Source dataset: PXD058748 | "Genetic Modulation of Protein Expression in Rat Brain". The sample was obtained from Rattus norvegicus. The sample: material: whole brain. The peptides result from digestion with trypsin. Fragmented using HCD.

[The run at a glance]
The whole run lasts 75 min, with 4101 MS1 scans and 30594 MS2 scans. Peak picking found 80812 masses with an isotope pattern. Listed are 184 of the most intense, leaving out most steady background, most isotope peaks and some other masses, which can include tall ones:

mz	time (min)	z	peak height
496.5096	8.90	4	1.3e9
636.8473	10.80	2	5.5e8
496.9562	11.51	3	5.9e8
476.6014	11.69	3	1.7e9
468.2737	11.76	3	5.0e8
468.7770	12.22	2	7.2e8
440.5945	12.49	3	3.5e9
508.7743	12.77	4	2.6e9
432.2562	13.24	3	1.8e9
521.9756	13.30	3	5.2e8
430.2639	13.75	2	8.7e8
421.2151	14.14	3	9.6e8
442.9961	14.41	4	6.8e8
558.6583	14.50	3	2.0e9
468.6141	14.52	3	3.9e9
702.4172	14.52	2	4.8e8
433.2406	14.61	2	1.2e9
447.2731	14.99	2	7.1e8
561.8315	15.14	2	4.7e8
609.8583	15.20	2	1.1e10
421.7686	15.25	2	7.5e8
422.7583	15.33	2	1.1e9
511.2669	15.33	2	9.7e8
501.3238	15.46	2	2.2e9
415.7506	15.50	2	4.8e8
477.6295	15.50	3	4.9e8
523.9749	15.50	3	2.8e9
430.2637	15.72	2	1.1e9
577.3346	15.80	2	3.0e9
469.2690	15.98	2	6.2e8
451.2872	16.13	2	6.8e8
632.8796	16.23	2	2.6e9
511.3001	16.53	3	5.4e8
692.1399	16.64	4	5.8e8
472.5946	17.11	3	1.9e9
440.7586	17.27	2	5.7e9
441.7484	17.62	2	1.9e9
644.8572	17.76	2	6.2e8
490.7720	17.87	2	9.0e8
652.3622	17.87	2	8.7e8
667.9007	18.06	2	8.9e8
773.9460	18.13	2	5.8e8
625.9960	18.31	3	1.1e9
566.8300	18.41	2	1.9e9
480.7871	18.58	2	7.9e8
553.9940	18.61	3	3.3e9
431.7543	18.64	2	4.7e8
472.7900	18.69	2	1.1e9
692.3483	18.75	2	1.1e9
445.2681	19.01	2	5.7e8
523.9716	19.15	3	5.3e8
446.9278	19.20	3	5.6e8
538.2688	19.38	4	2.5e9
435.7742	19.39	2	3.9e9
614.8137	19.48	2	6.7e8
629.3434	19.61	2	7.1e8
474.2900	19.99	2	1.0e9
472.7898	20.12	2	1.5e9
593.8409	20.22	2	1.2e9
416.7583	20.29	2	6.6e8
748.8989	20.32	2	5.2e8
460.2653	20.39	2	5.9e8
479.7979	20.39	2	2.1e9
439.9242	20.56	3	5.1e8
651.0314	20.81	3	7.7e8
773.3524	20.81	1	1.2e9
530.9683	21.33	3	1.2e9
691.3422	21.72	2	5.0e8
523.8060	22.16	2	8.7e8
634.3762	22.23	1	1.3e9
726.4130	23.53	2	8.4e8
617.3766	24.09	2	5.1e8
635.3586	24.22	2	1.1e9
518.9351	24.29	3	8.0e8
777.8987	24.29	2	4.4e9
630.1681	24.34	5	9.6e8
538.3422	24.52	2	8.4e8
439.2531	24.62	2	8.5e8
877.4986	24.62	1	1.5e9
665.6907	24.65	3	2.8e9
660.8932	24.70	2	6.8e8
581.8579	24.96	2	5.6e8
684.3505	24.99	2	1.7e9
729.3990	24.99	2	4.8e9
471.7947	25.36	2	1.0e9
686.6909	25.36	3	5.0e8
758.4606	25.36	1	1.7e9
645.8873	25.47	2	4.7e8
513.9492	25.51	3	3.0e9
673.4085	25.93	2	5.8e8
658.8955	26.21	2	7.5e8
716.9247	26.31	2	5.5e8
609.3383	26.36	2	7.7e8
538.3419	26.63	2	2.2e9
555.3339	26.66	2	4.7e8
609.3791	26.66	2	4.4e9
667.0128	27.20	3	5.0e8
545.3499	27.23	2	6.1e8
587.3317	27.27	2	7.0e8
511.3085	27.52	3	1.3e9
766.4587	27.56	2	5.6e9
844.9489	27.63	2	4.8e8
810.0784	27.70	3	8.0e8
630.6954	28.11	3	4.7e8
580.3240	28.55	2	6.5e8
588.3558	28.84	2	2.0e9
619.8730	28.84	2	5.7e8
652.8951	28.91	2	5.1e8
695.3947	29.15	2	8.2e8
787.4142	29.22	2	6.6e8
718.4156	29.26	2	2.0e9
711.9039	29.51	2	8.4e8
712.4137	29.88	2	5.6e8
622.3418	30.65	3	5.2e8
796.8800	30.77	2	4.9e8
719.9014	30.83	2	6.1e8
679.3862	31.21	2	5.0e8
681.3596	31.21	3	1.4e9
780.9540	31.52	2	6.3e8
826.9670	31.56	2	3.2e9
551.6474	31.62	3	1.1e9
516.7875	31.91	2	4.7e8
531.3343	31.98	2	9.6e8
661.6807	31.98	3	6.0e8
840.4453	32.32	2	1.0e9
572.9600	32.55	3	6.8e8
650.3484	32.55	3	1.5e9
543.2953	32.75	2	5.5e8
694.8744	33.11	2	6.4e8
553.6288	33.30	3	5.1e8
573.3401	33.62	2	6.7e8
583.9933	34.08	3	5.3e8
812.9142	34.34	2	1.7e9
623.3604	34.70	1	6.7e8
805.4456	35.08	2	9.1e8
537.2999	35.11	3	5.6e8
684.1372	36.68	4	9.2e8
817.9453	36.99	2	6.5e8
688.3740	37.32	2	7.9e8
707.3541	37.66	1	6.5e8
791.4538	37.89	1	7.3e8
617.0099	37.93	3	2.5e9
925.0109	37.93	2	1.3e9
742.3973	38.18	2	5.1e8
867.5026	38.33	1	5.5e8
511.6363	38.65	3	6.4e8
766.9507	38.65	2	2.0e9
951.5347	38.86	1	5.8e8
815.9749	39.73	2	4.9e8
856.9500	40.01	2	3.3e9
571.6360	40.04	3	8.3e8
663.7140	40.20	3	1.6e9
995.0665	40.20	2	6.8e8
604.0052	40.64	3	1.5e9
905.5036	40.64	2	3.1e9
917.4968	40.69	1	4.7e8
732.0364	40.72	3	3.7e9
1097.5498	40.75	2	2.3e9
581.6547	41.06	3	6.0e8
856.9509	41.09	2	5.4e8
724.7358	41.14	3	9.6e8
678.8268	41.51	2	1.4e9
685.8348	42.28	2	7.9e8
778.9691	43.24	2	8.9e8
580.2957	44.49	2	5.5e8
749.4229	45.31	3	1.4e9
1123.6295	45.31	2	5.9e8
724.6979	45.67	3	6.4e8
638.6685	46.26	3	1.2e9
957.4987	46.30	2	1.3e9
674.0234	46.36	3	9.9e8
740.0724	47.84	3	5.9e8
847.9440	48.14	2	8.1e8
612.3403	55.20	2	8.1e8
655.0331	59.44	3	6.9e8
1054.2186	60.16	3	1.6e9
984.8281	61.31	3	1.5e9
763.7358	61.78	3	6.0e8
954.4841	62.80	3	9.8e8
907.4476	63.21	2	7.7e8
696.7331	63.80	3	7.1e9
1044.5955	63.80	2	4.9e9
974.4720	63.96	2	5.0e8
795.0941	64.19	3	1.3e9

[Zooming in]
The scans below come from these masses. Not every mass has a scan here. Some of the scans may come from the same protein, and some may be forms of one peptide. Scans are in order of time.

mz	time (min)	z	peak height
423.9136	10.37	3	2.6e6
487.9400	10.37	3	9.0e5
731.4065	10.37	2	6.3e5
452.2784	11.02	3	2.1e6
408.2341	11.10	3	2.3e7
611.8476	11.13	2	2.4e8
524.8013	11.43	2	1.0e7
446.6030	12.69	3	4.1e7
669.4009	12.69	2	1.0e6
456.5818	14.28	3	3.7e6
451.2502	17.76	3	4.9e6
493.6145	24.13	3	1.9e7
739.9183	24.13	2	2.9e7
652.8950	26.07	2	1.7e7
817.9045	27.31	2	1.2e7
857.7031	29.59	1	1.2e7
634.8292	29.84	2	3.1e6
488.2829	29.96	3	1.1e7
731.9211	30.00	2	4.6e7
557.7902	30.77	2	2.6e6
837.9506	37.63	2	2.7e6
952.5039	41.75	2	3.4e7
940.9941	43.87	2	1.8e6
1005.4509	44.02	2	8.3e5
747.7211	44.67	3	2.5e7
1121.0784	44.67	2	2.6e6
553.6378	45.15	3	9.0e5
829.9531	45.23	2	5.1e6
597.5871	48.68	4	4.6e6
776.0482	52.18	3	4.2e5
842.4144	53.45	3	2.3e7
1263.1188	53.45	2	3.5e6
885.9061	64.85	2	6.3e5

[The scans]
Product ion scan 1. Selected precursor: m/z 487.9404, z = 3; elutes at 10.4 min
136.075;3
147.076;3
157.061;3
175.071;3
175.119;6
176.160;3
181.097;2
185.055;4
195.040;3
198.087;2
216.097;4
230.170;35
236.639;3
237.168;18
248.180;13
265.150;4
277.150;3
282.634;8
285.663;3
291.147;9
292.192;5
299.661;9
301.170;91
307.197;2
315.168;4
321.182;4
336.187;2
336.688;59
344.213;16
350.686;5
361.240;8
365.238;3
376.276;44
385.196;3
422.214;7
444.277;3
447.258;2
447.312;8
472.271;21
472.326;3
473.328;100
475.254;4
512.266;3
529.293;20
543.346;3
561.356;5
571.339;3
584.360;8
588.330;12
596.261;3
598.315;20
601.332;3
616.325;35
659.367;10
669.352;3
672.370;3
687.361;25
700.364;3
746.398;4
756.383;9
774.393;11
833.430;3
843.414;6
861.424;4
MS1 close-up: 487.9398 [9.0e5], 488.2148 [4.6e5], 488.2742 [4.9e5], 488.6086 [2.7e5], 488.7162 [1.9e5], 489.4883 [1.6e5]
Annotated peaks: 376.276 = y1 +K(+229.16) | 473.328 = y2 +P | 237.168 = y2(2+) | 344.213 = b1 +(+229.16)-N | 472.271 = b2 +Q | 529.293 = b3 +G | 616.325 = b4 +S | 687.361 = b5 +A | 774.393 = b6 +S | 861.424 = b7 +S | 584.360 = y3-NH3 | 512.266 = b3-NH3 | 598.315 = b4-H2O | 669.352 = b5-H2O | 756.383 = b6-H2O | 843.414 = b7-H2O | 444.277 = a2 | 588.330 = a4 | 659.367 = a5 | 746.398 = a6 | 833.430 = a7 | 147.076 = internal-SS-CO | 157.061 = internal-SS-H2O | 175.071 = internal-SS | 198.087 = internal-SQ-H2O | 216.097 = internal-SQ | 230.170 = whole tag
Ranking:
1. (+229.16)-NQGSASSQPK(+229.16) [99%]
Source protein: LysM and putative peptidoglycan-binding domain-containing protein 1 (Lysmd1, Q5HZA4)

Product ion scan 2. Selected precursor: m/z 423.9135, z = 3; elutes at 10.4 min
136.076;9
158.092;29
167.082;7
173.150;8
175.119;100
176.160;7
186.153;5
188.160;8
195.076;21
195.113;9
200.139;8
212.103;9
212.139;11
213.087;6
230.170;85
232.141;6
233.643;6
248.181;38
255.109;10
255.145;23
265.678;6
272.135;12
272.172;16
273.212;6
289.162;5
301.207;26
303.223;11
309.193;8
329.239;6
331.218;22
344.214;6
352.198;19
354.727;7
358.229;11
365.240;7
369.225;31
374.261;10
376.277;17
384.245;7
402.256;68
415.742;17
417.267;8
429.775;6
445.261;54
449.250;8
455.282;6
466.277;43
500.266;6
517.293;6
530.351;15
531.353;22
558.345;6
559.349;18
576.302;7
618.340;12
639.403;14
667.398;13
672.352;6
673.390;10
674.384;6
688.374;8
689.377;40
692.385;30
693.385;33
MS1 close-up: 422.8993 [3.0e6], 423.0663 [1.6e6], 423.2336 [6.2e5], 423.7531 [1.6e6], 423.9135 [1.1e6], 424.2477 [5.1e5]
Annotated peaks: 175.119 = y1 +R | 272.172 = y2 +P | 369.225 = y3 +P | 466.277 = y4 +P | 233.643 = y4(2+) | 301.207 = b1 +(+229.16)-A | 402.256 = b2 +T | 667.398 = b5 +PPA | 158.092 = y1-NH3 | 255.145 = y2-NH3 | 352.198 = y3-NH3 | 449.250 = y4-NH3 | 384.245 = b2-H2O | 273.212 = a1 | 374.261 = a2 | 639.403 = a5 | 500.266 = internal-PPAHP | 230.170 = whole tag
Ranking:
1. (+229.16)-ATPPAHPPPR [99%]
Source protein: Alpha-tubulin N-acetyltransferase 1 (Atat1, Q6MG11)

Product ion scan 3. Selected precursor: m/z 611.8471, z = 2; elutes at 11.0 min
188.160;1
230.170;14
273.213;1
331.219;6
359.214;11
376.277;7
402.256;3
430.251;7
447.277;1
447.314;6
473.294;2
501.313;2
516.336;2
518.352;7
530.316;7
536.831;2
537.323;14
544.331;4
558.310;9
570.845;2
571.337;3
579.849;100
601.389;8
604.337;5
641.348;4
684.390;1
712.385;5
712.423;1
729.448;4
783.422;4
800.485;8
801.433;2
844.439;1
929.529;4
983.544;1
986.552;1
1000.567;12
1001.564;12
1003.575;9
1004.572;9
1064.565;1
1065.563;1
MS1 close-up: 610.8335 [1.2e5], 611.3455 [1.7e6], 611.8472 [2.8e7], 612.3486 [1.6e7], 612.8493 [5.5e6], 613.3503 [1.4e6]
Annotated peaks: 376.277 = y1 +K(+229.16) | 447.314 = y2 +A | 518.352 = y3 +A | 359.214 = b1 +(+229.16)-E | 430.251 = b2 +A | 558.310 = b3 +Q | 601.389 = y4-CH4SO | 729.448 = y5-CH4SO | 800.485 = y6-CH4SO | 641.348 = b4-CH4SO | 712.385 = b5-CH4SO | 783.422 = b6-CH4SO | 331.219 = a1 | 402.256 = a2 | 530.316 = a3 | 579.849 = p-CH4SO(2+) | 230.170 = whole tag
Ranking:
1. (+229.16)-EAQM(+15.99)AAK(+229.16) [99%]
Source protein: Stathmin (Stmn1, P13668)

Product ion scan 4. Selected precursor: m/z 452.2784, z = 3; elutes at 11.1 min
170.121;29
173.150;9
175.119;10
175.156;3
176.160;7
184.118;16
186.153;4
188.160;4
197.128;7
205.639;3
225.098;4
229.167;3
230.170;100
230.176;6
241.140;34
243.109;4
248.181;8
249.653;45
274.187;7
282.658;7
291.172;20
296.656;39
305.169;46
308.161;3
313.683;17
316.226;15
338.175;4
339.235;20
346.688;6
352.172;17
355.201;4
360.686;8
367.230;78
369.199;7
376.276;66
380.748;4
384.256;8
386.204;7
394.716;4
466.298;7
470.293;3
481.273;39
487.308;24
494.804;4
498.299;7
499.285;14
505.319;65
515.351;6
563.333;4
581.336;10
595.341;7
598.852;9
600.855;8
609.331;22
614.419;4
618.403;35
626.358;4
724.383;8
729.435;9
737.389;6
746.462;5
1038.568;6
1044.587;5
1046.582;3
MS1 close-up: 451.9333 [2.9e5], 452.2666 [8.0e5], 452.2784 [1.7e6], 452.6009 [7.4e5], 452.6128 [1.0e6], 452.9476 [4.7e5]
Annotated peaks: 376.276 = y1 +K(+229.16) | 316.226 = y3(2+) +VR | 380.748 = y4(2+) +E | 494.804 = y6(2+) +VE | 367.230 = b1 +(+229.16)-H | 184.118 = b1(2+) | 466.298 = b2 +V | 595.341 = b3 +E | 724.383 = b4 +E | 515.351 = y2-NH3 | 614.419 = y3-NH3 | 481.273 = b6-H2O(2+) | 339.235 = a1 | 230.170 = whole tag
Ranking:
1. (+229.16)-HVEEVRK(+229.16) [95%]
Source protein: Stathmin (Stmn1, P13668)
Further peaks fit a co-eluting peptide: (+229.16)-HNQQLEK(+229.16)/3 at m/z 452.27, with 505.319 = y2 | 609.331 = b3 | 618.403 = y3 | 737.389 = b4 | 746.462 = y4

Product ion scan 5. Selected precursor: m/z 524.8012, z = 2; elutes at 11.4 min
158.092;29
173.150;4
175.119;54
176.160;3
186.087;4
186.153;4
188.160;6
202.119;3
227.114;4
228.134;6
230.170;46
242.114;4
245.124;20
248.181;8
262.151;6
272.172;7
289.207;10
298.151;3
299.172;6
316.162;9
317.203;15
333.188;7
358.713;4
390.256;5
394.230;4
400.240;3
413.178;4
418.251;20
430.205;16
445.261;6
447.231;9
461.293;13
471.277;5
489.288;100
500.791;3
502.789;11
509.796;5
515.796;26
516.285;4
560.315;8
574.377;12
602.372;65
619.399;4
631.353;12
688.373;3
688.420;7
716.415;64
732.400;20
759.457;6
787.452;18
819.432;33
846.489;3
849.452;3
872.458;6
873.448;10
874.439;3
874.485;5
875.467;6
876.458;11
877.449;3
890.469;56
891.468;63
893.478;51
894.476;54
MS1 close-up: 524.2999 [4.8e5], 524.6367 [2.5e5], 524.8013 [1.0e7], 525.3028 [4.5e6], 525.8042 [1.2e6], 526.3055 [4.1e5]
Annotated peaks: 175.119 = y1 +R | 262.151 = y2 +S | 333.188 = y3 +A | 447.231 = y4 +N | 560.315 = y5 +I | 631.353 = y6 +A | 732.400 = y7 +T | 317.203 = b1 +(+229.16)-S | 418.251 = b2 +T | 489.288 = b3 +A | 602.372 = b4 +I | 716.415 = b5 +N | 787.452 = b6 +A | 874.485 = b7 +S | 158.092 = y1-NH3 | 245.124 = y2-NH3 | 316.162 = y3-NH3 | 430.205 = y4-NH3 | 400.240 = b2-H2O | 471.277 = b3-H2O | 289.207 = a1 | 390.256 = a2 | 461.293 = a3 | 574.377 = a4 | 688.420 = a5 | 759.457 = a6 | 846.489 = a7 | 515.796 = p-H2O(2+) | 516.285 = p-NH3(2+) | 186.087 = internal-NA | 228.134 = internal-IN | 299.172 = internal-AIN | 230.170 = whole tag
Ranking:
1. (+229.16)-STAINASR [99%]
Source protein: Ral GTPase-activating protein subunit alpha-1 (Ralgapa1, O55007)

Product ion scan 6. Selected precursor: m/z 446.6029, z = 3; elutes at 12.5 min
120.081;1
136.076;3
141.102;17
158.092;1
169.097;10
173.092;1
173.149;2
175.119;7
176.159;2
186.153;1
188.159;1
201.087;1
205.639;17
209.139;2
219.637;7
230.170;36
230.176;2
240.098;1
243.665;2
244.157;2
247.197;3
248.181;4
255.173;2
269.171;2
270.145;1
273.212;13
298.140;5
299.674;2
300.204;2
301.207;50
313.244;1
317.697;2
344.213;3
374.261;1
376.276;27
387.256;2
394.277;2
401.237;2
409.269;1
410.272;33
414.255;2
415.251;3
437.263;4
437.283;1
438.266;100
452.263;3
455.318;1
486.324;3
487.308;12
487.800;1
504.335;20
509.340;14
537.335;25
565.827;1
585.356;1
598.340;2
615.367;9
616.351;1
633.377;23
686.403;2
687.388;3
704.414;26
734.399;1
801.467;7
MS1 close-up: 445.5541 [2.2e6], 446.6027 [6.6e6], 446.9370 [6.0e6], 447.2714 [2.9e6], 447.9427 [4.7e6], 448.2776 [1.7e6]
Annotated peaks: 376.276 = y1 +K(+229.16) | 504.335 = y2 +Q | 633.377 = y3 +E | 704.414 = y4 +A | 801.467 = y5 +P | 401.237 = y5(2+) | 301.207 = b1 +(+229.16)-A | 438.266 = b2 +H | 219.637 = b2(2+) | 537.335 = b3 +V | 269.171 = b3(2+) | 317.697 = b4(2+) +P | 486.324 = y2-H2O | 487.308 = y2-NH3 | 244.157 = y2-NH3(2+) | 615.367 = y3-H2O | 616.351 = y3-NH3 | 686.403 = y4-H2O | 687.388 = y4-NH3 | 344.213 = b5-H2O(2+) | 273.212 = a1 | 410.272 = a2 | 509.340 = a3 | 141.102 = internal-PA-CO | 169.097 = internal-PA | 173.092 = internal-AE-CO | 201.087 = internal-AE | 298.140 = internal-PAE | 230.170 = whole tag
Ranking:
1. (+229.16)-AHVPAEQK(+229.16) [99%]
Source protein: Sulfite oxidase, mitochondrial (Suox, Q07116)

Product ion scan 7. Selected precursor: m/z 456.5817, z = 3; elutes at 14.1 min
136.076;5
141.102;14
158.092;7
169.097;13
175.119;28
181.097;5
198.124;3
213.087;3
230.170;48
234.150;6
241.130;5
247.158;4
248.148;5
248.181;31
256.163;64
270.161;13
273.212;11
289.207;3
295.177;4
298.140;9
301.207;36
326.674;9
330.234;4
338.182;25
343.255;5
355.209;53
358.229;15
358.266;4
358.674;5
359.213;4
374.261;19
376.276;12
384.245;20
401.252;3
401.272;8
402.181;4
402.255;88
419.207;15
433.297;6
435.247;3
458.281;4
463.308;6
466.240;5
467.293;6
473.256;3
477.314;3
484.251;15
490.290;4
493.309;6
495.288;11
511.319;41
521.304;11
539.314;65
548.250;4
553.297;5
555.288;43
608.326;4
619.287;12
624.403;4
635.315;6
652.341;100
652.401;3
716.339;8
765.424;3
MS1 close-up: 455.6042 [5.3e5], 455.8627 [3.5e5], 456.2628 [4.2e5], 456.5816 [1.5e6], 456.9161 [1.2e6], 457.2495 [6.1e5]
Annotated peaks: 175.119 = y1 +R | 419.207 = y3 +PM(+15.99) | 548.250 = y4 +E | 619.287 = y5 +A | 716.339 = y6 +P | 358.674 = y6(2+) | 301.207 = b1 +(+229.16)-A | 402.255 = b2 +T | 539.314 = b3 +H | 270.161 = b3(2+) | 652.401 = b4 +L | 158.092 = y1-NH3 | 355.209 = y3-CH4SO | 402.181 = y3-NH3 | 484.251 = y4-CH4SO | 555.288 = y5-CH4SO | 652.341 = y6-CH4SO | 326.674 = y6-CH4SO(2+) | 765.424 = y7-CH4SO | 384.245 = b2-H2O | 521.304 = b3-H2O | 273.212 = a1 | 374.261 = a2 | 511.319 = a3 | 624.403 = a4 | 435.247 = p-CH4SO(3+) | 298.140 = internal-PAE | 230.170 = whole tag
Ranking:
1. (+229.16)-ATHLPAEPM(+15.99)R [99%]
Source protein: Ubiquitin carboxyl-terminal hydrolase 47 (Usp47, A0A8I6A571)

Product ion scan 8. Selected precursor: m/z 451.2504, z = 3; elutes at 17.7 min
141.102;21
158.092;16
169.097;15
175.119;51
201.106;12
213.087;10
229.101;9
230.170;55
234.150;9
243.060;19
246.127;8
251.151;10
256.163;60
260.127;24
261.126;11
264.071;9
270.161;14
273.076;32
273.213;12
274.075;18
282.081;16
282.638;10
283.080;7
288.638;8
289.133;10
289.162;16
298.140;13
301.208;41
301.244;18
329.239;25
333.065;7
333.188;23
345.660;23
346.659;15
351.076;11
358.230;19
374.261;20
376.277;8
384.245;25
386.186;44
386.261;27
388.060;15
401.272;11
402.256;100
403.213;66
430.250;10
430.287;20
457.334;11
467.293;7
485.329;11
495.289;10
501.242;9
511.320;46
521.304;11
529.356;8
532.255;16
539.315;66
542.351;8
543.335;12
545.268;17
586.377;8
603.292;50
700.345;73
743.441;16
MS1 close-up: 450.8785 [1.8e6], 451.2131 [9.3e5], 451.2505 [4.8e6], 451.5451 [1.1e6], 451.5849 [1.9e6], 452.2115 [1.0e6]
Against scan 7, the neutral mass is about 15.99 Da lighter. Recurring here: scan 7's b1, b2, b3, b3(2+) and y1. Shifted by that mass: that scan's y3 to 403.213, y4 to 532.255, y5 to 603.292, y6 to 700.345.
Annotated peaks: 175.119 = y1 +R | 403.213 = y3 +PM | 532.255 = y4 +E | 603.292 = y5 +A | 700.345 = y6 +P | 301.208 = b1 +(+229.16)-A | 402.256 = b2 +T | 539.315 = b3 +H | 270.161 = b3(2+) | 158.092 = y1-NH3 | 289.133 = y2-NH3 | 386.186 = y3-NH3 | 384.245 = b2-H2O | 521.304 = b3-H2O | 273.213 = a1 | 374.261 = a2 | 511.320 = a3 | 141.102 = internal-PA-CO | 169.097 = internal-PA | 201.106 = internal-PM-CO | 229.101 = internal-PM | 251.151 = internal-HL | 298.140 = internal-PAE | 230.170 = whole tag
Ranking:
1. (+229.16)-ATHLPAEPMR [99%]
Source protein: Ubiquitin carboxyl-terminal hydrolase 47 (Usp47, A0A8I6A571)

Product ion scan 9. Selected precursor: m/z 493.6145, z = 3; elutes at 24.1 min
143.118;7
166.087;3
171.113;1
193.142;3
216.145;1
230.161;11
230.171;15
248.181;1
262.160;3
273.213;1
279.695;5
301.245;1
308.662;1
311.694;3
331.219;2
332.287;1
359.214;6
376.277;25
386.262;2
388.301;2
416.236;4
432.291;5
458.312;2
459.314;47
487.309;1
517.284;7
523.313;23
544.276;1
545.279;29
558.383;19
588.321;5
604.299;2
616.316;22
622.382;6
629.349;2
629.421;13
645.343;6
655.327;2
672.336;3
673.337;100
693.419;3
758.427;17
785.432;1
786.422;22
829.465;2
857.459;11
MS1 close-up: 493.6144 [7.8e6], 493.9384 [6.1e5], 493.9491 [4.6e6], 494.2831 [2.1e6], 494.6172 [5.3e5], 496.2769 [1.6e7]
Annotated peaks: 376.277 = y1 +K(+229.16) | 523.313 = y2 +M(+15.99) | 262.160 = y2(2+) | 622.382 = y3 +V | 311.694 = y3(2+) | 693.419 = y4 +A | 359.214 = b1 +(+229.16)-E | 416.236 = b2 +G | 545.279 = b3 +E | 616.316 = b4 +A | 673.337 = b5 +G | 786.422 = b6 +I | 857.459 = b7 +A | 459.314 = y2-CH4SO | 230.161 = y2-CH4SO(2+) | 558.383 = y3-CH4SO | 279.695 = y3-CH4SO(2+) | 629.421 = y4-CH4SO | 655.327 = b5-H2O | 331.219 = a1 | 517.284 = a3 | 588.321 = a4 | 645.343 = a5 | 758.427 = a6 | 829.465 = a7 | 143.118 = internal-GI-CO | 171.113 = internal-GI | 230.171 = whole tag
Ranking:
1. (+229.16)-EGEAGIAVM(+15.99)K(+229.16) [99%]
Source protein: Enoyl-CoA delta isomerase 1, mitochondrial (Eci1, P23965)

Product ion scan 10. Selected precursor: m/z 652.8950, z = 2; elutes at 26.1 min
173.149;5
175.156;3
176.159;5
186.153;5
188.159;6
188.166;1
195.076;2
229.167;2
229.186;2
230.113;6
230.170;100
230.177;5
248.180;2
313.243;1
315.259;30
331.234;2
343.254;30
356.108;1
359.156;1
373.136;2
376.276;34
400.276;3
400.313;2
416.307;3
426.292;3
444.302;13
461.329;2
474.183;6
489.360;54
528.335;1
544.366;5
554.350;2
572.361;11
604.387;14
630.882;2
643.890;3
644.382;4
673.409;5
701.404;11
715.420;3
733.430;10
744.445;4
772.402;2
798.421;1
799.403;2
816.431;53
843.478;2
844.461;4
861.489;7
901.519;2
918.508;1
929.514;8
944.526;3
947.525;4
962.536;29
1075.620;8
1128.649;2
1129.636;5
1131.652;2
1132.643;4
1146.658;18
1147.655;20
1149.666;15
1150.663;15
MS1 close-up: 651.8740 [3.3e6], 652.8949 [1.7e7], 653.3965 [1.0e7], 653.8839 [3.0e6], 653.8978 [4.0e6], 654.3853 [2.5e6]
Annotated peaks: 376.276 = y1 +K(+229.16) | 489.360 = y2 +I | 604.387 = y3 +D | 733.430 = y4 +E | 861.489 = y5 +Q | 962.536 = y6 +T | 343.254 = b1 +(+229.16)-I | 444.302 = b2 +T | 572.361 = b3 +Q | 701.404 = b4 +E | 816.431 = b5 +D | 929.514 = b6 +I | 715.420 = y4-H2O | 843.478 = y5-H2O | 844.461 = y5-NH3 | 944.526 = y6-H2O | 426.292 = b2-H2O | 554.350 = b3-H2O | 798.421 = b5-H2O | 799.403 = b5-NH3 | 315.259 = a1 | 416.307 = a2 | 544.366 = a3 | 673.409 = a4 | 901.519 = a6 | 643.890 = p-H2O(2+) | 644.382 = p-NH3(2+) | 230.113 = internal-TQ | 359.156 = internal-TQE | 373.136 = internal-QED | 474.183 = internal-TQED | 230.170 = whole tag
Ranking:
1. (+229.16)-ITQEDIK(+229.16) [60%]
2. (+229.16)-LTQEDLK(+229.16) [40%]
Source protein: Ubiquitin carboxyl-terminal hydrolase 47 (Usp47, A0A8I6A571)

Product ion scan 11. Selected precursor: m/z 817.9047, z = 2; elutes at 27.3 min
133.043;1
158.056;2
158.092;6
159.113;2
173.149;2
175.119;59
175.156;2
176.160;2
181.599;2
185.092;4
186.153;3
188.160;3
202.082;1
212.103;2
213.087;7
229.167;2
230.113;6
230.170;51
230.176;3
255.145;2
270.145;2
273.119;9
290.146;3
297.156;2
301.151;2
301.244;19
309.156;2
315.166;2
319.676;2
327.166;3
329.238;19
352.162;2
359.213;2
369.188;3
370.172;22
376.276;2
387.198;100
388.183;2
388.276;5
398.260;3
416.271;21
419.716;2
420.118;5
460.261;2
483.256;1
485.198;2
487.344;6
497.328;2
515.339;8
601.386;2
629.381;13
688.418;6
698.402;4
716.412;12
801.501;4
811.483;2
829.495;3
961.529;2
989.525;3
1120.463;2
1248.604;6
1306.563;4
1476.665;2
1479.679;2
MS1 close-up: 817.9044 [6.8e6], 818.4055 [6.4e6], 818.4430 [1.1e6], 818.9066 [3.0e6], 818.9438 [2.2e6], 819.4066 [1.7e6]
Annotated peaks: 175.119 = y1 +R | 290.146 = y2 +D | 387.198 = y3 +P | 1120.463 = y10 | 1306.563 = y12 +SV | 329.238 = b1 +(+229.16)-V | 416.271 = b2 +S | 515.339 = b3 +V | 629.381 = b4 +N | 716.412 = b5 +S | 829.495 = b6 +L | 989.525 = b7 +C(+57.02) | 1248.604 = b10 +SGD | 158.092 = y1-NH3 | 273.119 = y2-NH3 | 369.188 = y3-H2O | 370.172 = y3-NH3 | 485.198 = y4-NH3 | 398.260 = b2-H2O | 497.328 = b3-H2O | 698.402 = b5-H2O | 811.483 = b6-H2O | 301.244 = a1 | 388.276 = a2 | 487.344 = a3 | 601.386 = a4 | 688.418 = a5 | 801.501 = a6 | 961.529 = a7 | 185.092 = internal-DP-CO | 202.082 = internal-NS | 213.087 = internal-DP | 297.156 = internal-NSL-H2O | 301.151 = internal-SVN | 315.166 = internal-NSL | 388.183 = internal-SVNS | 420.118 = internal-C(+57.02)SGD | 133.043 = imm(C(cam)) | 230.170 = whole tag
Ranking:
1. (+229.16)-VSVNSLC(+57.02)SGDPDR [99%]
Source protein: Copine 4 (Cpne4, A0ABK0LVU1)

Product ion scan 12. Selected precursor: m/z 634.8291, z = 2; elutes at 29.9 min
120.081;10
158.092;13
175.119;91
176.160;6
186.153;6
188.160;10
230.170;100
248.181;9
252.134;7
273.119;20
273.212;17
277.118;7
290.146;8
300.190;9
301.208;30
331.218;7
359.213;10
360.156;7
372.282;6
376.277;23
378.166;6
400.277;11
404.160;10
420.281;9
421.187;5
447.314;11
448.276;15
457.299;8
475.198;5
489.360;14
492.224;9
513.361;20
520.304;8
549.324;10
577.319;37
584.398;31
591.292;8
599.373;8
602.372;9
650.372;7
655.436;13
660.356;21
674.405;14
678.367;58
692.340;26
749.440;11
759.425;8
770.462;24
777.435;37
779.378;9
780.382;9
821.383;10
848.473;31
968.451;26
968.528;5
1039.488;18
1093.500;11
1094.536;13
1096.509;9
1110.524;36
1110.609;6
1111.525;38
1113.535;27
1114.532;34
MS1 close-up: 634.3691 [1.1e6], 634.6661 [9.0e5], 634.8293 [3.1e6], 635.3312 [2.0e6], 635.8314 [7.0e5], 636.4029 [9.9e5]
Annotated peaks: 175.119 = y1 +R | 290.146 = y2 +D | 421.187 = y3 +M | 492.224 = y4 +A | 591.292 = y5 +V | 692.340 = y6 +T | 821.383 = y7 +E | 968.451 = y8 +F | 301.208 = b1 +(+229.16)-A | 448.276 = b2 +F | 577.319 = b3 +E | 678.367 = b4 +T | 777.435 = b5 +V | 848.473 = b6 +A | 1094.536 = b8 +MD | 158.092 = y1-NH3 | 273.119 = y2-NH3 | 404.160 = y3-NH3 | 475.198 = y4-NH3 | 660.356 = b4-H2O | 759.425 = b5-H2O | 273.212 = a1 | 420.281 = a2 | 549.324 = a3 | 650.372 = a4 | 749.440 = a5 | 277.118 = internal-FE | 360.156 = internal-FET-H2O | 378.166 = internal-FET | 120.081 = imm(F) | 230.170 = whole tag
Ranking:
1. (+229.16)-AFETVAMDR [99%]
Source protein: Potassium/sodium hyperpolarization-activated cyclic nucleotide-gated channel 3 (Hcn3, Q9JKA8)

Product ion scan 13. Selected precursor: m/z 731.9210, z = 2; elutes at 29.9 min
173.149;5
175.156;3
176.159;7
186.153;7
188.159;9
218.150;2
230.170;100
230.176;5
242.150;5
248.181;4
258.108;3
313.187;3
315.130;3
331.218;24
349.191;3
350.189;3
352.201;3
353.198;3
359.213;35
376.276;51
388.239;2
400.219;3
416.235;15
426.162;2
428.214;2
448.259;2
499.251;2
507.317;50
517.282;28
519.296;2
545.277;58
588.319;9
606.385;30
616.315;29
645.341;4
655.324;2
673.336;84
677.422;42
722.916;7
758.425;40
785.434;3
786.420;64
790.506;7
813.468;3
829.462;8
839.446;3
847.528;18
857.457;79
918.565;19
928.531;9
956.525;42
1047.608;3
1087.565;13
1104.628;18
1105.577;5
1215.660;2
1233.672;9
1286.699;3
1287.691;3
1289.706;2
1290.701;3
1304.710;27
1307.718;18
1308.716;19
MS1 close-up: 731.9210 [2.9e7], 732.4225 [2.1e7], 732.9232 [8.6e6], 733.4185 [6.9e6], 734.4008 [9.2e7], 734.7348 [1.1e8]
Against scan 9, the neutral mass is about 15.99 Da lighter. Shared peaks include scan 9's b1, b2, b3, b4, b5, b6, b7 and y1. Shifted by that mass: scan 9's y2 to 507.317, y3 to 606.385, y4 to 677.422.
Annotated peaks: 376.276 = y1 +K(+229.16) | 507.317 = y2 +M | 606.385 = y3 +V | 677.422 = y4 +A | 790.506 = y5 +I | 847.528 = y6 +G | 918.565 = y7 +A | 1047.608 = y8 +E | 1104.628 = y9 +G | 359.213 = b1 +(+229.16)-E | 416.235 = b2 +G | 545.277 = b3 +E | 616.315 = b4 +A | 673.336 = b5 +G | 786.420 = b6 +I | 857.457 = b7 +A | 956.525 = b8 +V | 1087.565 = b9 +M | 655.324 = b5-H2O | 839.446 = b7-H2O | 331.218 = a1 | 388.239 = a2 | 517.282 = a3 | 588.319 = a4 | 645.341 = a5 | 758.425 = a6 | 829.462 = a7 | 928.531 = a8 | 722.916 = p-H2O(2+) | 242.150 = internal-AGI | 258.108 = internal-GEA | 313.187 = internal-AGIA | 315.130 = internal-GEAG | 230.170 = whole tag
Ranking:
1. (+229.16)-EGEAGIAVMK(+229.16) [99%]
Source protein: Enoyl-CoA delta isomerase 1, mitochondrial (Eci1, P23965)

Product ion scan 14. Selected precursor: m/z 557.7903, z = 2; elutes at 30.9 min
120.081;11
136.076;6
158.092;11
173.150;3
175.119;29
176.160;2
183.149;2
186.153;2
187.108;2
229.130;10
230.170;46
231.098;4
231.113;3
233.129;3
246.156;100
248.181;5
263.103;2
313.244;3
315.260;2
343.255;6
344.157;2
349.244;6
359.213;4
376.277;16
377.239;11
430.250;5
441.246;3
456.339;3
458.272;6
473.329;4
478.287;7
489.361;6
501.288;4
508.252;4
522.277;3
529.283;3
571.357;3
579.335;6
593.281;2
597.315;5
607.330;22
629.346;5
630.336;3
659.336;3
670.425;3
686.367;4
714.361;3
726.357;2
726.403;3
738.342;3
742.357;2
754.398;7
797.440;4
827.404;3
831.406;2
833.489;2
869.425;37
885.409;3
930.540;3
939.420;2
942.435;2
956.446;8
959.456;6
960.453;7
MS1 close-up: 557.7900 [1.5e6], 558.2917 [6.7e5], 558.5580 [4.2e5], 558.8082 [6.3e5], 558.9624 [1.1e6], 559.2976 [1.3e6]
Annotated peaks: 175.119 = y1 +R | 246.156 = y2 +A | 508.252 = y4 +FD | 738.342 = y6 +TE | 377.239 = b1 +(+229.16)-F | 478.287 = b2 +T | 607.330 = b3 +E | 754.398 = b4 +F | 869.425 = b5 +D | 158.092 = y1-NH3 | 229.130 = y2-NH3 | 344.157 = y3-NH3 | 349.244 = a1 | 579.335 = a3 | 726.403 = a4 | 231.098 = internal-TE | 263.103 = internal-FD | 120.081 = imm(F) | 230.170 = whole tag
Ranking:
1. (+229.16)-FTEFDAR [99%]
Source protein: Chromodomain helicase DNA binding protein 2 (Chd2, A0A0G2KA92)

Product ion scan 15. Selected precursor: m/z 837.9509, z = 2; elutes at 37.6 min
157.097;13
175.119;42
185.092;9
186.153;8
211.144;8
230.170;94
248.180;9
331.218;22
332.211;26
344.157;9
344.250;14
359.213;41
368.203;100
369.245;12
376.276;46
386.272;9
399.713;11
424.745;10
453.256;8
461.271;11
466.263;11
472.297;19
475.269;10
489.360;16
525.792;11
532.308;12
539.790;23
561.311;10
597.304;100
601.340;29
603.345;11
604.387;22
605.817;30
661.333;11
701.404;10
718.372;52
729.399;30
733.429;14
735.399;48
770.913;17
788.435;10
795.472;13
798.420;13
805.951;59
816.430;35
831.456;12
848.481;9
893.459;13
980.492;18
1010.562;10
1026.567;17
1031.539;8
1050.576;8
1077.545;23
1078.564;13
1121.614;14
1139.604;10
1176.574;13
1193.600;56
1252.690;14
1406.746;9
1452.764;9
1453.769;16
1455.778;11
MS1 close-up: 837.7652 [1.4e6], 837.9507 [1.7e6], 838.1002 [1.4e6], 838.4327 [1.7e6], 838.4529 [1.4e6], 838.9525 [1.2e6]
Annotated peaks: 175.119 = y1 +R | 359.213 = b1 +(+229.16)-E | 472.297 = b2 +I | 601.340 = b3 +E | 729.399 = b4 +Q | 816.430 = b5 +S | 1026.567 = b7 +PL | 795.472 = y7-CH4SO | 1010.562 = y9-CH4SO | 1139.604 = y10-CH4SO | 1252.690 = y11-CH4SO | 798.420 = b5-H2O | 331.218 = a1 | 701.404 = a4 | 788.435 = a5 | 805.951 = p-CH4SO(2+) | 230.170 = whole tag
Ranking:
1. (+229.16)-EIEQSPLVM(+15.99)LDR [99%]
Source protein: Diacylglycerol kinase gamma (Dgkg, P49620)

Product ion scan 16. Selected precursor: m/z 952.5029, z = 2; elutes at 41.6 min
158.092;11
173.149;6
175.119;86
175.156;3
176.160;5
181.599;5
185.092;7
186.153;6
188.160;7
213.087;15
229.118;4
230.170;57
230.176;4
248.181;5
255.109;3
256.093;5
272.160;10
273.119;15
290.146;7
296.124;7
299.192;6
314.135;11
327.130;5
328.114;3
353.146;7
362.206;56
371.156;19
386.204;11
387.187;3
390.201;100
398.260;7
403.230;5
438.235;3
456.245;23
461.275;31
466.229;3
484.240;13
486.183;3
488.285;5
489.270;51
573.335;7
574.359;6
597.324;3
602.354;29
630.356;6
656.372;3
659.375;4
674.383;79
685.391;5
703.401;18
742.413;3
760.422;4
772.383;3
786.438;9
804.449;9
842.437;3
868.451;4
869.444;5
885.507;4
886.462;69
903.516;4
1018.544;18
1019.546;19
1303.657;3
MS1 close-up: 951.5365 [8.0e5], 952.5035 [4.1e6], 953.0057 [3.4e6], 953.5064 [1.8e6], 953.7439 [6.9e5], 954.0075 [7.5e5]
Annotated peaks: 175.119 = y1 +R | 290.146 = y2 +D | 403.230 = y3 +I | 573.335 = y5 +GI | 674.383 = y6 +T | 886.462 = y8 +PD | 390.201 = b1 +(+229.16)-C(+57.02) | 489.270 = b2 +V | 602.354 = b3 +L | 703.401 = b4 +T | 804.449 = b5 +T | 903.516 = b6 +V | 1018.544 = b7 +D | 158.092 = y1-NH3 | 273.119 = y2-NH3 | 386.204 = y3-NH3 | 656.372 = y6-H2O | 772.383 = y7-NH3 | 868.451 = y8-H2O | 869.444 = y8-NH3 | 685.391 = b4-H2O | 786.438 = b5-H2O | 885.507 = b6-H2O | 362.206 = a1 | 461.275 = a2 | 574.359 = a3 | 185.092 = internal-DP-CO | 213.087 = internal-DP | 229.118 = internal-ID | 272.160 = internal-TGI | 296.124 = internal-PDT-H2O | 314.135 = internal-PDT | 328.114 = internal-DPD | 371.156 = internal-PDTG | 387.187 = internal-DTGI | 484.240 = internal-PDTGI | 597.324 = internal-PDTGII | 230.170 = whole tag | 1019.546 = b7 M+1
Ranking:
1. (+229.16)-C(+57.02)VLTTVDPDTGIIDR [99%]
Source protein: Mitochondrial amidoxime reducing component 2 (Mtarc2, O88994)

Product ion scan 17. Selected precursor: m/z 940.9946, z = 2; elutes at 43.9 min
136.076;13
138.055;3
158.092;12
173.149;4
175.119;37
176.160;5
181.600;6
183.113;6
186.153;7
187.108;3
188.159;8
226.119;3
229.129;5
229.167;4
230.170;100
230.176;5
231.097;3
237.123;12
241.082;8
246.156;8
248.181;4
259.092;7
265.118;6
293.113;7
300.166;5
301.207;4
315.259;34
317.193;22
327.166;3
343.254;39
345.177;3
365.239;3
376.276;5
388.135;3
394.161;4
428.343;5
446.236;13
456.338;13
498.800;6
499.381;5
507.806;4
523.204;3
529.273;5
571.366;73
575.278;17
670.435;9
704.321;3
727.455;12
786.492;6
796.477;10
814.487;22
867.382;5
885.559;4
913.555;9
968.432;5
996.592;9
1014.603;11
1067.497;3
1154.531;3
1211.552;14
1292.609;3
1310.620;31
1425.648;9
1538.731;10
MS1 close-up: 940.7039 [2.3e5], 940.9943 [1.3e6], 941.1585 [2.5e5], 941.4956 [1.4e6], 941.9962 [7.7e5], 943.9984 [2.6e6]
Annotated peaks: 175.119 = y1 +R | 246.156 = y2 +A | 317.193 = y3 +A | 446.236 = y4 +E | 575.278 = y5 +E | 704.321 = y6 +E | 867.382 = y7 +Y | 968.432 = y8 +T | 1067.497 = y9 +V | 1154.531 = y10 +S | 1211.552 = y11 +G | 1310.620 = y12 +V | 1425.648 = y13 +D | 1538.731 = y14 +L | 343.254 = b1 +(+229.16)-L | 456.338 = b2 +L | 571.366 = b3 +D | 670.435 = b4 +V | 727.455 = b5 +G | 814.487 = b6 +S | 913.555 = b7 +V | 1014.603 = b8 +T | 158.092 = y1-NH3 | 229.129 = y2-NH3 | 300.166 = y3-NH3 | 1292.609 = y12-H2O | 796.477 = b6-H2O | 996.592 = b8-H2O | 315.259 = a1 | 428.343 = a2 | 786.492 = a6 | 885.559 = a7 | 187.108 = internal-SV | 231.097 = internal-EE-CO | 237.123 = internal-TY-CO | 241.082 = internal-EE-H2O | 259.092 = internal-EE | 265.118 = internal-TY | 293.113 = internal-YE | 345.177 = internal-GSVT | 388.135 = internal-EEE | 394.161 = internal-TYE | 523.204 = internal-TYEE | 136.076 = imm(Y) | 230.170 = whole tag
Ranking:
1. (+229.16)-LLDVGSVTYEEEAAR [99%]
Source protein: Rho guanine nucleotide exchange factor 37 (Arhgef37, A1IGU3)

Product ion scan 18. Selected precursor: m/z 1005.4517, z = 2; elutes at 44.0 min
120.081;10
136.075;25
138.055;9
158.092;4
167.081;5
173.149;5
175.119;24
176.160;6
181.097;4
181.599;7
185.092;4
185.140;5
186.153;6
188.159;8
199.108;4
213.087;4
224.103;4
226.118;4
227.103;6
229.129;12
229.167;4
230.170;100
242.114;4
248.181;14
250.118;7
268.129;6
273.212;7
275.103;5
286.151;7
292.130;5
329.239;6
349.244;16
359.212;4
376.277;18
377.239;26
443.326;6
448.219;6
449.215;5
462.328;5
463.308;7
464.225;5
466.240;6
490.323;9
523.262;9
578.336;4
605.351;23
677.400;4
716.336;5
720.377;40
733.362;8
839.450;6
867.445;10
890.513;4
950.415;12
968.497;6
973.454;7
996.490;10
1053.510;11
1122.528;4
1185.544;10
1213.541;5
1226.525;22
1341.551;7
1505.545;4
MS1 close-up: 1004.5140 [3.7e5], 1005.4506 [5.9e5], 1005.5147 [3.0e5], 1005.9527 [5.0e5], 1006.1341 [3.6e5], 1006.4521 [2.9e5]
Annotated peaks: 175.119 = y1 +R | 466.240 = y3 +YQ | 377.239 = b1 +(+229.16)-F | 490.323 = b2 +L | 605.351 = b3 +D | 720.377 = b4 +D | 867.445 = b5 +F | 996.490 = b6 +E | 1053.510 = b7 +G | 1213.541 = b8 +C(+57.02) | 158.092 = y1-NH3 | 286.151 = y2-NH3 | 449.215 = y3-NH3 | 733.362 = y6-CH4SO | 950.415 = y8-CH4SO | 1226.525 = y10-CH4SO | 1341.551 = y11-CH4SO | 349.244 = a1 | 462.328 = a2 | 839.450 = a5 | 968.497 = a6 | 1185.544 = a8 | 973.454 = p-CH4SO(2+) | 120.081 = imm(F) | 136.075 = imm(Y) | 230.170 = whole tag
Ranking:
1. (+229.16)-FLDDFEGC(+57.02)PSM(+15.99)YQR [99%]
Source protein: Gamma-glutamylaminecyclotransferase (Ggact, Q4KM86)

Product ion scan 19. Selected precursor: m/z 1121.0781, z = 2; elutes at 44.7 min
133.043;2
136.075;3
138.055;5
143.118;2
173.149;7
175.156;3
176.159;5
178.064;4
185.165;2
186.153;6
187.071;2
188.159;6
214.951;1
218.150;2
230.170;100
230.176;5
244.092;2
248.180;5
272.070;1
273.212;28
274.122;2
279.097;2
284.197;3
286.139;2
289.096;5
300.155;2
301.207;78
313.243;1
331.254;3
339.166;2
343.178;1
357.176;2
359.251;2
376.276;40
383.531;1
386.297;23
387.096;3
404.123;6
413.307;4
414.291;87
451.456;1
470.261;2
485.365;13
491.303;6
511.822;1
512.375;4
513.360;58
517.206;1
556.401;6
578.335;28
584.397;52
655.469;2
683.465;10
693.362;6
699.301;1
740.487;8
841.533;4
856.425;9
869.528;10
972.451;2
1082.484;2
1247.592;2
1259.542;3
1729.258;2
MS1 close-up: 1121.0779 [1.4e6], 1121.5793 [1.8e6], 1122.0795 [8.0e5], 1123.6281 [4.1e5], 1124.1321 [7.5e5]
Annotated peaks: 376.276 = y1 +K(+229.16) | 491.303 = y2 +D | 578.335 = y3 +S | 693.362 = y4 +D | 856.425 = y5 +Y | 1259.542 = y8 +C(+57.02)QD | 301.207 = b1 +(+229.16)-A | 414.291 = b2 +L | 513.360 = b3 +V | 584.397 = b4 +A | 683.465 = b5 +V | 740.487 = b6 +G | 869.528 = b7 +E | 359.251 = y1-NH3 | 1082.484 = y7-NH3 | 273.212 = a1 | 386.297 = a2 | 485.365 = a3 | 556.401 = a4 | 655.469 = a5 | 841.533 = a7 | 187.071 = internal-GE | 244.092 = internal-QD | 274.122 = internal-IC(+57.02) | 279.097 = internal-DY | 284.197 = internal-LVA | 286.139 = internal-VGE | 289.096 = internal-C(+57.02)Q | 300.155 = internal-GEI | 357.176 = internal-AVGE | 404.123 = internal-C(+57.02)QD | 517.206 = internal-IC(+57.02)QD | 133.043 = imm(C(cam)) | 136.075 = imm(Y) | 230.170 = whole tag
Ranking:
1. (+229.16)-ALVAVGEIC(+57.02)QDYDSDK(+229.16) [99%]
Source protein: Copine 4 (Cpne4, A0ABK0LVU1)

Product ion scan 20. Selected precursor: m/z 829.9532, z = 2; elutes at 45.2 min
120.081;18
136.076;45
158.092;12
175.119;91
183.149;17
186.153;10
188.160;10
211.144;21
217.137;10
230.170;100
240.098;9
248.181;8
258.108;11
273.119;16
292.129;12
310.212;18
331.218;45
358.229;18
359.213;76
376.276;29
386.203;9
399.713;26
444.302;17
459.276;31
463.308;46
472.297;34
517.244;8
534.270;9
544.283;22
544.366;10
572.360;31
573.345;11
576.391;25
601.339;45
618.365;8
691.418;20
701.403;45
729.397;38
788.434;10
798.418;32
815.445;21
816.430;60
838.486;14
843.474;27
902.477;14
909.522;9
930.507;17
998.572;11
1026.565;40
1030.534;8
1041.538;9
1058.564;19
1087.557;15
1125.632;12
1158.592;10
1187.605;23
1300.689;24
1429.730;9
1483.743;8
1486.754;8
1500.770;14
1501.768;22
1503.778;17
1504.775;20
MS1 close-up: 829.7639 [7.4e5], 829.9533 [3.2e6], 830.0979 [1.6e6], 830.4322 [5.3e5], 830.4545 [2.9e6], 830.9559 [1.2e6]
Against scan 15, the neutral mass is about 16.00 Da lighter. Shared peaks include scan 15's b1, b2, b3, b4, b5, b7 and y1.
Annotated peaks: 175.119 = y1 +R | 534.270 = y4 +MLD | 843.474 = y7 +PLV | 930.507 = y8 +S | 1058.564 = y9 +Q | 1187.605 = y10 +E | 1300.689 = y11 +I | 359.213 = b1 +(+229.16)-E | 472.297 = b2 +I | 601.339 = b3 +E | 729.397 = b4 +Q | 816.430 = b5 +S | 1026.565 = b7 +PL | 1125.632 = b8 +V | 158.092 = y1-NH3 | 273.119 = y2-NH3 | 386.203 = y3-NH3 | 517.244 = y4-NH3 | 1041.538 = y9-NH3 | 798.418 = b5-H2O | 331.218 = a1 | 444.302 = a2 | 573.345 = a3 | 788.434 = a5 | 998.572 = a7 | 183.149 = internal-PL-CO | 211.144 = internal-PL | 240.098 = internal-EQ-H2O | 258.108 = internal-EQ | 310.212 = internal-PLV | 230.170 = whole tag
Ranking:
1. (+229.16)-EIEQSPLVMLDR [99%]
Source protein: Diacylglycerol kinase gamma (Dgkg, P49620)
Further peaks fit a co-eluting peptide: (+229.16)-QTIENSQGAYQEAFDISK(+229.16)/3 at m/z 829.76, with 376.276 = y1 | 459.276 = b2 | 463.308 = y2 | 572.360 = b3 | 576.391 = y3 | 691.418 = y4 | 701.403 = b4 | 815.445 = b5 | 838.486 = y5 | 902.477 = b6 | 909.522 = y6 | 1030.534 = b7 | 1087.557 = b8 | 1158.592 = b9

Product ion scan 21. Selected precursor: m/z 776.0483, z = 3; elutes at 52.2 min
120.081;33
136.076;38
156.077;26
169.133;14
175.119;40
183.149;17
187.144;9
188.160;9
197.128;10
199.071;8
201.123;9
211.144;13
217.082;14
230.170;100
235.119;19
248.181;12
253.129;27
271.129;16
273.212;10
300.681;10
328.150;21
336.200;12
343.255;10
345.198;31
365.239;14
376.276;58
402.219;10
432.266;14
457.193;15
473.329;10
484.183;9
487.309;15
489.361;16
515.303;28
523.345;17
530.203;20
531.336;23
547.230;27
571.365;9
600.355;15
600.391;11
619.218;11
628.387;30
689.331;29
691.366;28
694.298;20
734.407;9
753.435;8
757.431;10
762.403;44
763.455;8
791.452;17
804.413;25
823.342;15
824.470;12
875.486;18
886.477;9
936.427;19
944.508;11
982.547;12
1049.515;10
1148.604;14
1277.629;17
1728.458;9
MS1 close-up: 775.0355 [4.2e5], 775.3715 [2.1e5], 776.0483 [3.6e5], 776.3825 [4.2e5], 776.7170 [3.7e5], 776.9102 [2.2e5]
Annotated peaks: 175.119 = y1 +R | 547.230 = y4 +PC(+57.02)D | 694.298 = y5 +F | 823.342 = y6 +E | 936.427 = y7 +I | 1049.515 = y8 +L | 432.266 = b2 +(+229.16)-TT | 531.336 = b3 +V | 691.366 = b4 +C(+57.02) | 762.403 = b5 +A | 875.486 = b6 +L | 1277.629 = b10 | 217.082 = y3-NH3(2+) | 530.203 = y4-NH3 | 944.508 = b7-H2O | 734.407 = a5 | 120.081 = imm(F) | 230.170 = whole tag
Ranking:
1. (+229.16)-TTVC(+57.02)ALSEADLIEFPC(+57.02)DR [99%]
Source protein: TLR4 interactor with leucine rich repeats (Tril, Q496Z2)

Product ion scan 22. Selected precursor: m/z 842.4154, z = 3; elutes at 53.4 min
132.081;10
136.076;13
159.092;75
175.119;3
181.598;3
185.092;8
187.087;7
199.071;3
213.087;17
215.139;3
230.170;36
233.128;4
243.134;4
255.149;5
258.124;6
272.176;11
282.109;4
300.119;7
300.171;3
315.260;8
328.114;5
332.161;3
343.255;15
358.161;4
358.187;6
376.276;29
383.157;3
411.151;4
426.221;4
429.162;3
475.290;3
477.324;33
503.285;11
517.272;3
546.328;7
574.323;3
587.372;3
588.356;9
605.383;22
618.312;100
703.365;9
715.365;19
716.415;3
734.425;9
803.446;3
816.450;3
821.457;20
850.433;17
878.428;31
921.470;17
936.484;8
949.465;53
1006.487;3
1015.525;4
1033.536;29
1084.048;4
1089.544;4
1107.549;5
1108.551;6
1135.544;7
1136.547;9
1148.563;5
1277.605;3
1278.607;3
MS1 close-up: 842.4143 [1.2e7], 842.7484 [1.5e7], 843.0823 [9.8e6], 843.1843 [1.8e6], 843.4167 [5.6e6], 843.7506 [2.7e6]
Annotated peaks: 376.276 = y1 +K(+229.16) | 477.324 = y2 +T | 605.383 = y3 +Q | 734.425 = y4 +E | 821.457 = y5 +S | 936.484 = y6 +D | 1033.536 = y7 +P | 517.272 = y7(2+) | 1148.563 = y8 +D | 1277.605 = y9 +E | 343.255 = b1 +(+229.16)-I | 503.285 = b2 +C(+57.02) | 618.312 = b3 +D | 715.365 = b4 +P | 878.428 = b5 +Y | 949.465 = b6 +A | 1135.544 = b7 +W | 587.372 = y3-H2O | 588.356 = y3-NH3 | 716.415 = y4-H2O | 803.446 = y5-H2O | 1015.525 = y7-H2O | 315.260 = a1 | 475.290 = a2 | 850.433 = a5 | 921.470 = a6 | 1107.549 = a7 | 185.092 = internal-DP-CO | 213.087 = internal-DP | 215.139 = internal-LE-CO | 243.134 = internal-LE | 258.124 = internal-AW | 272.176 = internal-WL-CO | 282.109 = internal-PDS-H2O | 300.119 = internal-PDS | 300.171 = internal-WL | 328.114 = internal-DPD | 332.161 = internal-PYA | 358.161 = internal-LED | 429.162 = internal-PDSE | 136.076 = imm(Y) | 159.092 = imm(W) | 230.170 = whole tag | 1108.551 = a7 M+1 | 1136.547 = b7 M+1 | 1278.607 = y9 M+1
Ranking:
1. (+229.16)-IC(+57.02)DPYAWLEDPDSEQTK(+229.16) [99%]
Source protein: Prolyl endopeptidase (Prep, O70196)

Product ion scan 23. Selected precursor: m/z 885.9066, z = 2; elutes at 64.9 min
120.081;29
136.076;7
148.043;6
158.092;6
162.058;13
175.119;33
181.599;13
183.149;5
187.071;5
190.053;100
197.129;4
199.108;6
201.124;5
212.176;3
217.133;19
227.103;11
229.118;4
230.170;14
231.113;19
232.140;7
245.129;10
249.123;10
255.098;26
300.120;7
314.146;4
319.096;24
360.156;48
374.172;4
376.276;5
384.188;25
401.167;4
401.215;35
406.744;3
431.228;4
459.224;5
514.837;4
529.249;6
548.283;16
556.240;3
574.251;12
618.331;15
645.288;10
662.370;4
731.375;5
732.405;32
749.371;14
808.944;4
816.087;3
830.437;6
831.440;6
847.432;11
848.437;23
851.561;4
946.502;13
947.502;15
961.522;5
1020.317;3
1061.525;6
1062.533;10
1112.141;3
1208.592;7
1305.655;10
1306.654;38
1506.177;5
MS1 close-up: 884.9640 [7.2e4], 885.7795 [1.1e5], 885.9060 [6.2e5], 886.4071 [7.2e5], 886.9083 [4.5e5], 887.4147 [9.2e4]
Annotated peaks: 175.119 = y1 +R | 401.215 = y3 +PE | 548.283 = y4 +F | 732.405 = y6 +AL | 847.432 = y7 +D | 946.502 = y8 +V | 1061.525 = y9 +D | 1208.592 = y10 +F | 1305.655 = y11 +P | 190.053 = b1 +(+42.01)-M(+15.99) | 319.096 = b2 +E | 158.092 = y1-NH3 | 384.188 = y3-NH3 | 255.098 = b2-CH4SO | 162.058 = a1 | 187.071 = internal-DA | 199.108 = internal-PE-CO | 217.133 = internal-FP-CO | 227.103 = internal-PE | 245.129 = internal-FP | 360.156 = internal-PFD | 374.172 = internal-EFP | 401.167 = internal-DVDA | 459.224 = internal-PFDV | 574.251 = internal-PFDVD | 645.288 = internal-PFDVDA | 120.081 = imm(F) | 947.502 = y8 M+1
Ranking:
1. (+42.01)-M(+15.99)EFPFDVDALFPER [99%]
Source protein: Alpha-tubulin N-acetyltransferase 1 (Atat1, Q6MG11)

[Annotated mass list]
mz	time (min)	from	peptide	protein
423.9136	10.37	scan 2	(+229.16)-ATPPAHPPPR	Atat1
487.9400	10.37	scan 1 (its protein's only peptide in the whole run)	(+229.16)-NQGSASSQPK(+229.16)	Lysmd1 (rests on one peptide)
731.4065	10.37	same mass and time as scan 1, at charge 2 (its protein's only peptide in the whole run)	(+229.16)-NQGSASSQPK(+229.16)	Lysmd1 (rests on one peptide)
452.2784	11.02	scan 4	(+229.16)-HVEEVRK(+229.16)	Stmn1
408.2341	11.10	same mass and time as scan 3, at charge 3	(+229.16)-EAQM(+15.99)AAK(+229.16)	Stmn1
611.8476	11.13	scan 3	(+229.16)-EAQM(+15.99)AAK(+229.16)	Stmn1
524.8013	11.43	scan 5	(+229.16)-STAINASR	Ralgapa1
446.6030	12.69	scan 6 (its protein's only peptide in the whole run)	(+229.16)-AHVPAEQK(+229.16)	Suox (rests on one peptide)
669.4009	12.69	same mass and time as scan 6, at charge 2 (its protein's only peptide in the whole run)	(+229.16)-AHVPAEQK(+229.16)	Suox (rests on one peptide)
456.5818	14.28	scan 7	(+229.16)-ATHLPAEPM(+15.99)R	Usp47
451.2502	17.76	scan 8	(+229.16)-ATHLPAEPMR	Usp47
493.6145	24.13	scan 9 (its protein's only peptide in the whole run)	(+229.16)-EGEAGIAVM(+15.99)K(+229.16)	Eci1 (rests on one peptide)
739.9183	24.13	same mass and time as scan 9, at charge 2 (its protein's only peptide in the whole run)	(+229.16)-EGEAGIAVM(+15.99)K(+229.16)	Eci1 (rests on one peptide)
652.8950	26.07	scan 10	(+229.16)-ITQEDIK(+229.16) (I or L uncertain)	Usp47
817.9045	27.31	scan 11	(+229.16)-VSVNSLC(+57.02)SGDPDR	Cpne4
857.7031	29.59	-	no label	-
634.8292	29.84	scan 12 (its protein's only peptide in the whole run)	(+229.16)-AFETVAMDR	Hcn3 (rests on one peptide)
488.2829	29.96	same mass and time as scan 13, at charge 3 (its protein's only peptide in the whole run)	(+229.16)-EGEAGIAVMK(+229.16)	Eci1 (rests on one peptide)
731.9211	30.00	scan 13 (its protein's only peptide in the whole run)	(+229.16)-EGEAGIAVMK(+229.16)	Eci1 (rests on one peptide)
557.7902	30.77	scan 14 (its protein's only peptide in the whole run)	(+229.16)-FTEFDAR	Chd2 (rests on one peptide)
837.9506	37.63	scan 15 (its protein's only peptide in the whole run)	(+229.16)-EIEQSPLVM(+15.99)LDR	Dgkg (rests on one peptide)
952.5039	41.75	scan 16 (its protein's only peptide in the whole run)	(+229.16)-C(+57.02)VLTTVDPDTGIIDR	Mtarc2 (rests on one peptide)
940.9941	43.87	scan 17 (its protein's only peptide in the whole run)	(+229.16)-LLDVGSVTYEEEAAR	Arhgef37 (rests on one peptide)
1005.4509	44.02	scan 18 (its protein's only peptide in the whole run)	(+229.16)-FLDDFEGC(+57.02)PSM(+15.99)YQR	Ggact (rests on one peptide)
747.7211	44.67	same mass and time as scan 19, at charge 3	(+229.16)-ALVAVGEIC(+57.02)QDYDSDK(+229.16)	Cpne4
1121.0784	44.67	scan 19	(+229.16)-ALVAVGEIC(+57.02)QDYDSDK(+229.16)	Cpne4
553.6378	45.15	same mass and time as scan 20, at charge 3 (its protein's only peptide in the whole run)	(+229.16)-EIEQSPLVMLDR	Dgkg (rests on one peptide)
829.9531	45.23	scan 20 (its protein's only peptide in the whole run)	(+229.16)-EIEQSPLVMLDR	Dgkg (rests on one peptide)
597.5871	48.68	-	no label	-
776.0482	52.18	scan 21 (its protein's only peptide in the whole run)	(+229.16)-TTVC(+57.02)ALSEADLIEFPC(+57.02)DR	Tril (rests on one peptide)
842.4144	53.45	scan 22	(+229.16)-IC(+57.02)DPYAWLEDPDSEQTK(+229.16)	Prep
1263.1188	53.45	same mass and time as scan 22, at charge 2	(+229.16)-IC(+57.02)DPYAWLEDPDSEQTK(+229.16)	Prep
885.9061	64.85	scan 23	(+42.01)-M(+15.99)EFPFDVDALFPER	Atat1

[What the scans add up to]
- Scans 2 and 23: 2 peptides of Alpha-tubulin N-acetyltransferase 1 (Atat1, Q6MG11). These scans cover residues 1-14 and 260-269 of its 421 residues.
- Scans 3 and 4: 2 peptides of Stathmin (Stmn1, P13668). These scans cover residues 113-119 and 129-135 of its 149 residues.
- Scans 7, 8 and 10: 2 peptides of Ubiquitin carboxyl-terminal hydrolase 47 (Usp47, A0A8I6A571). These scans cover residues 547-553 and 772-781 of its 1395 residues.
- Scans 11 and 19: 2 peptides of Copine 4 (Cpne4, A0ABK0LVU1). These scans cover residues 230-242 and 359-374 of its 575 residues.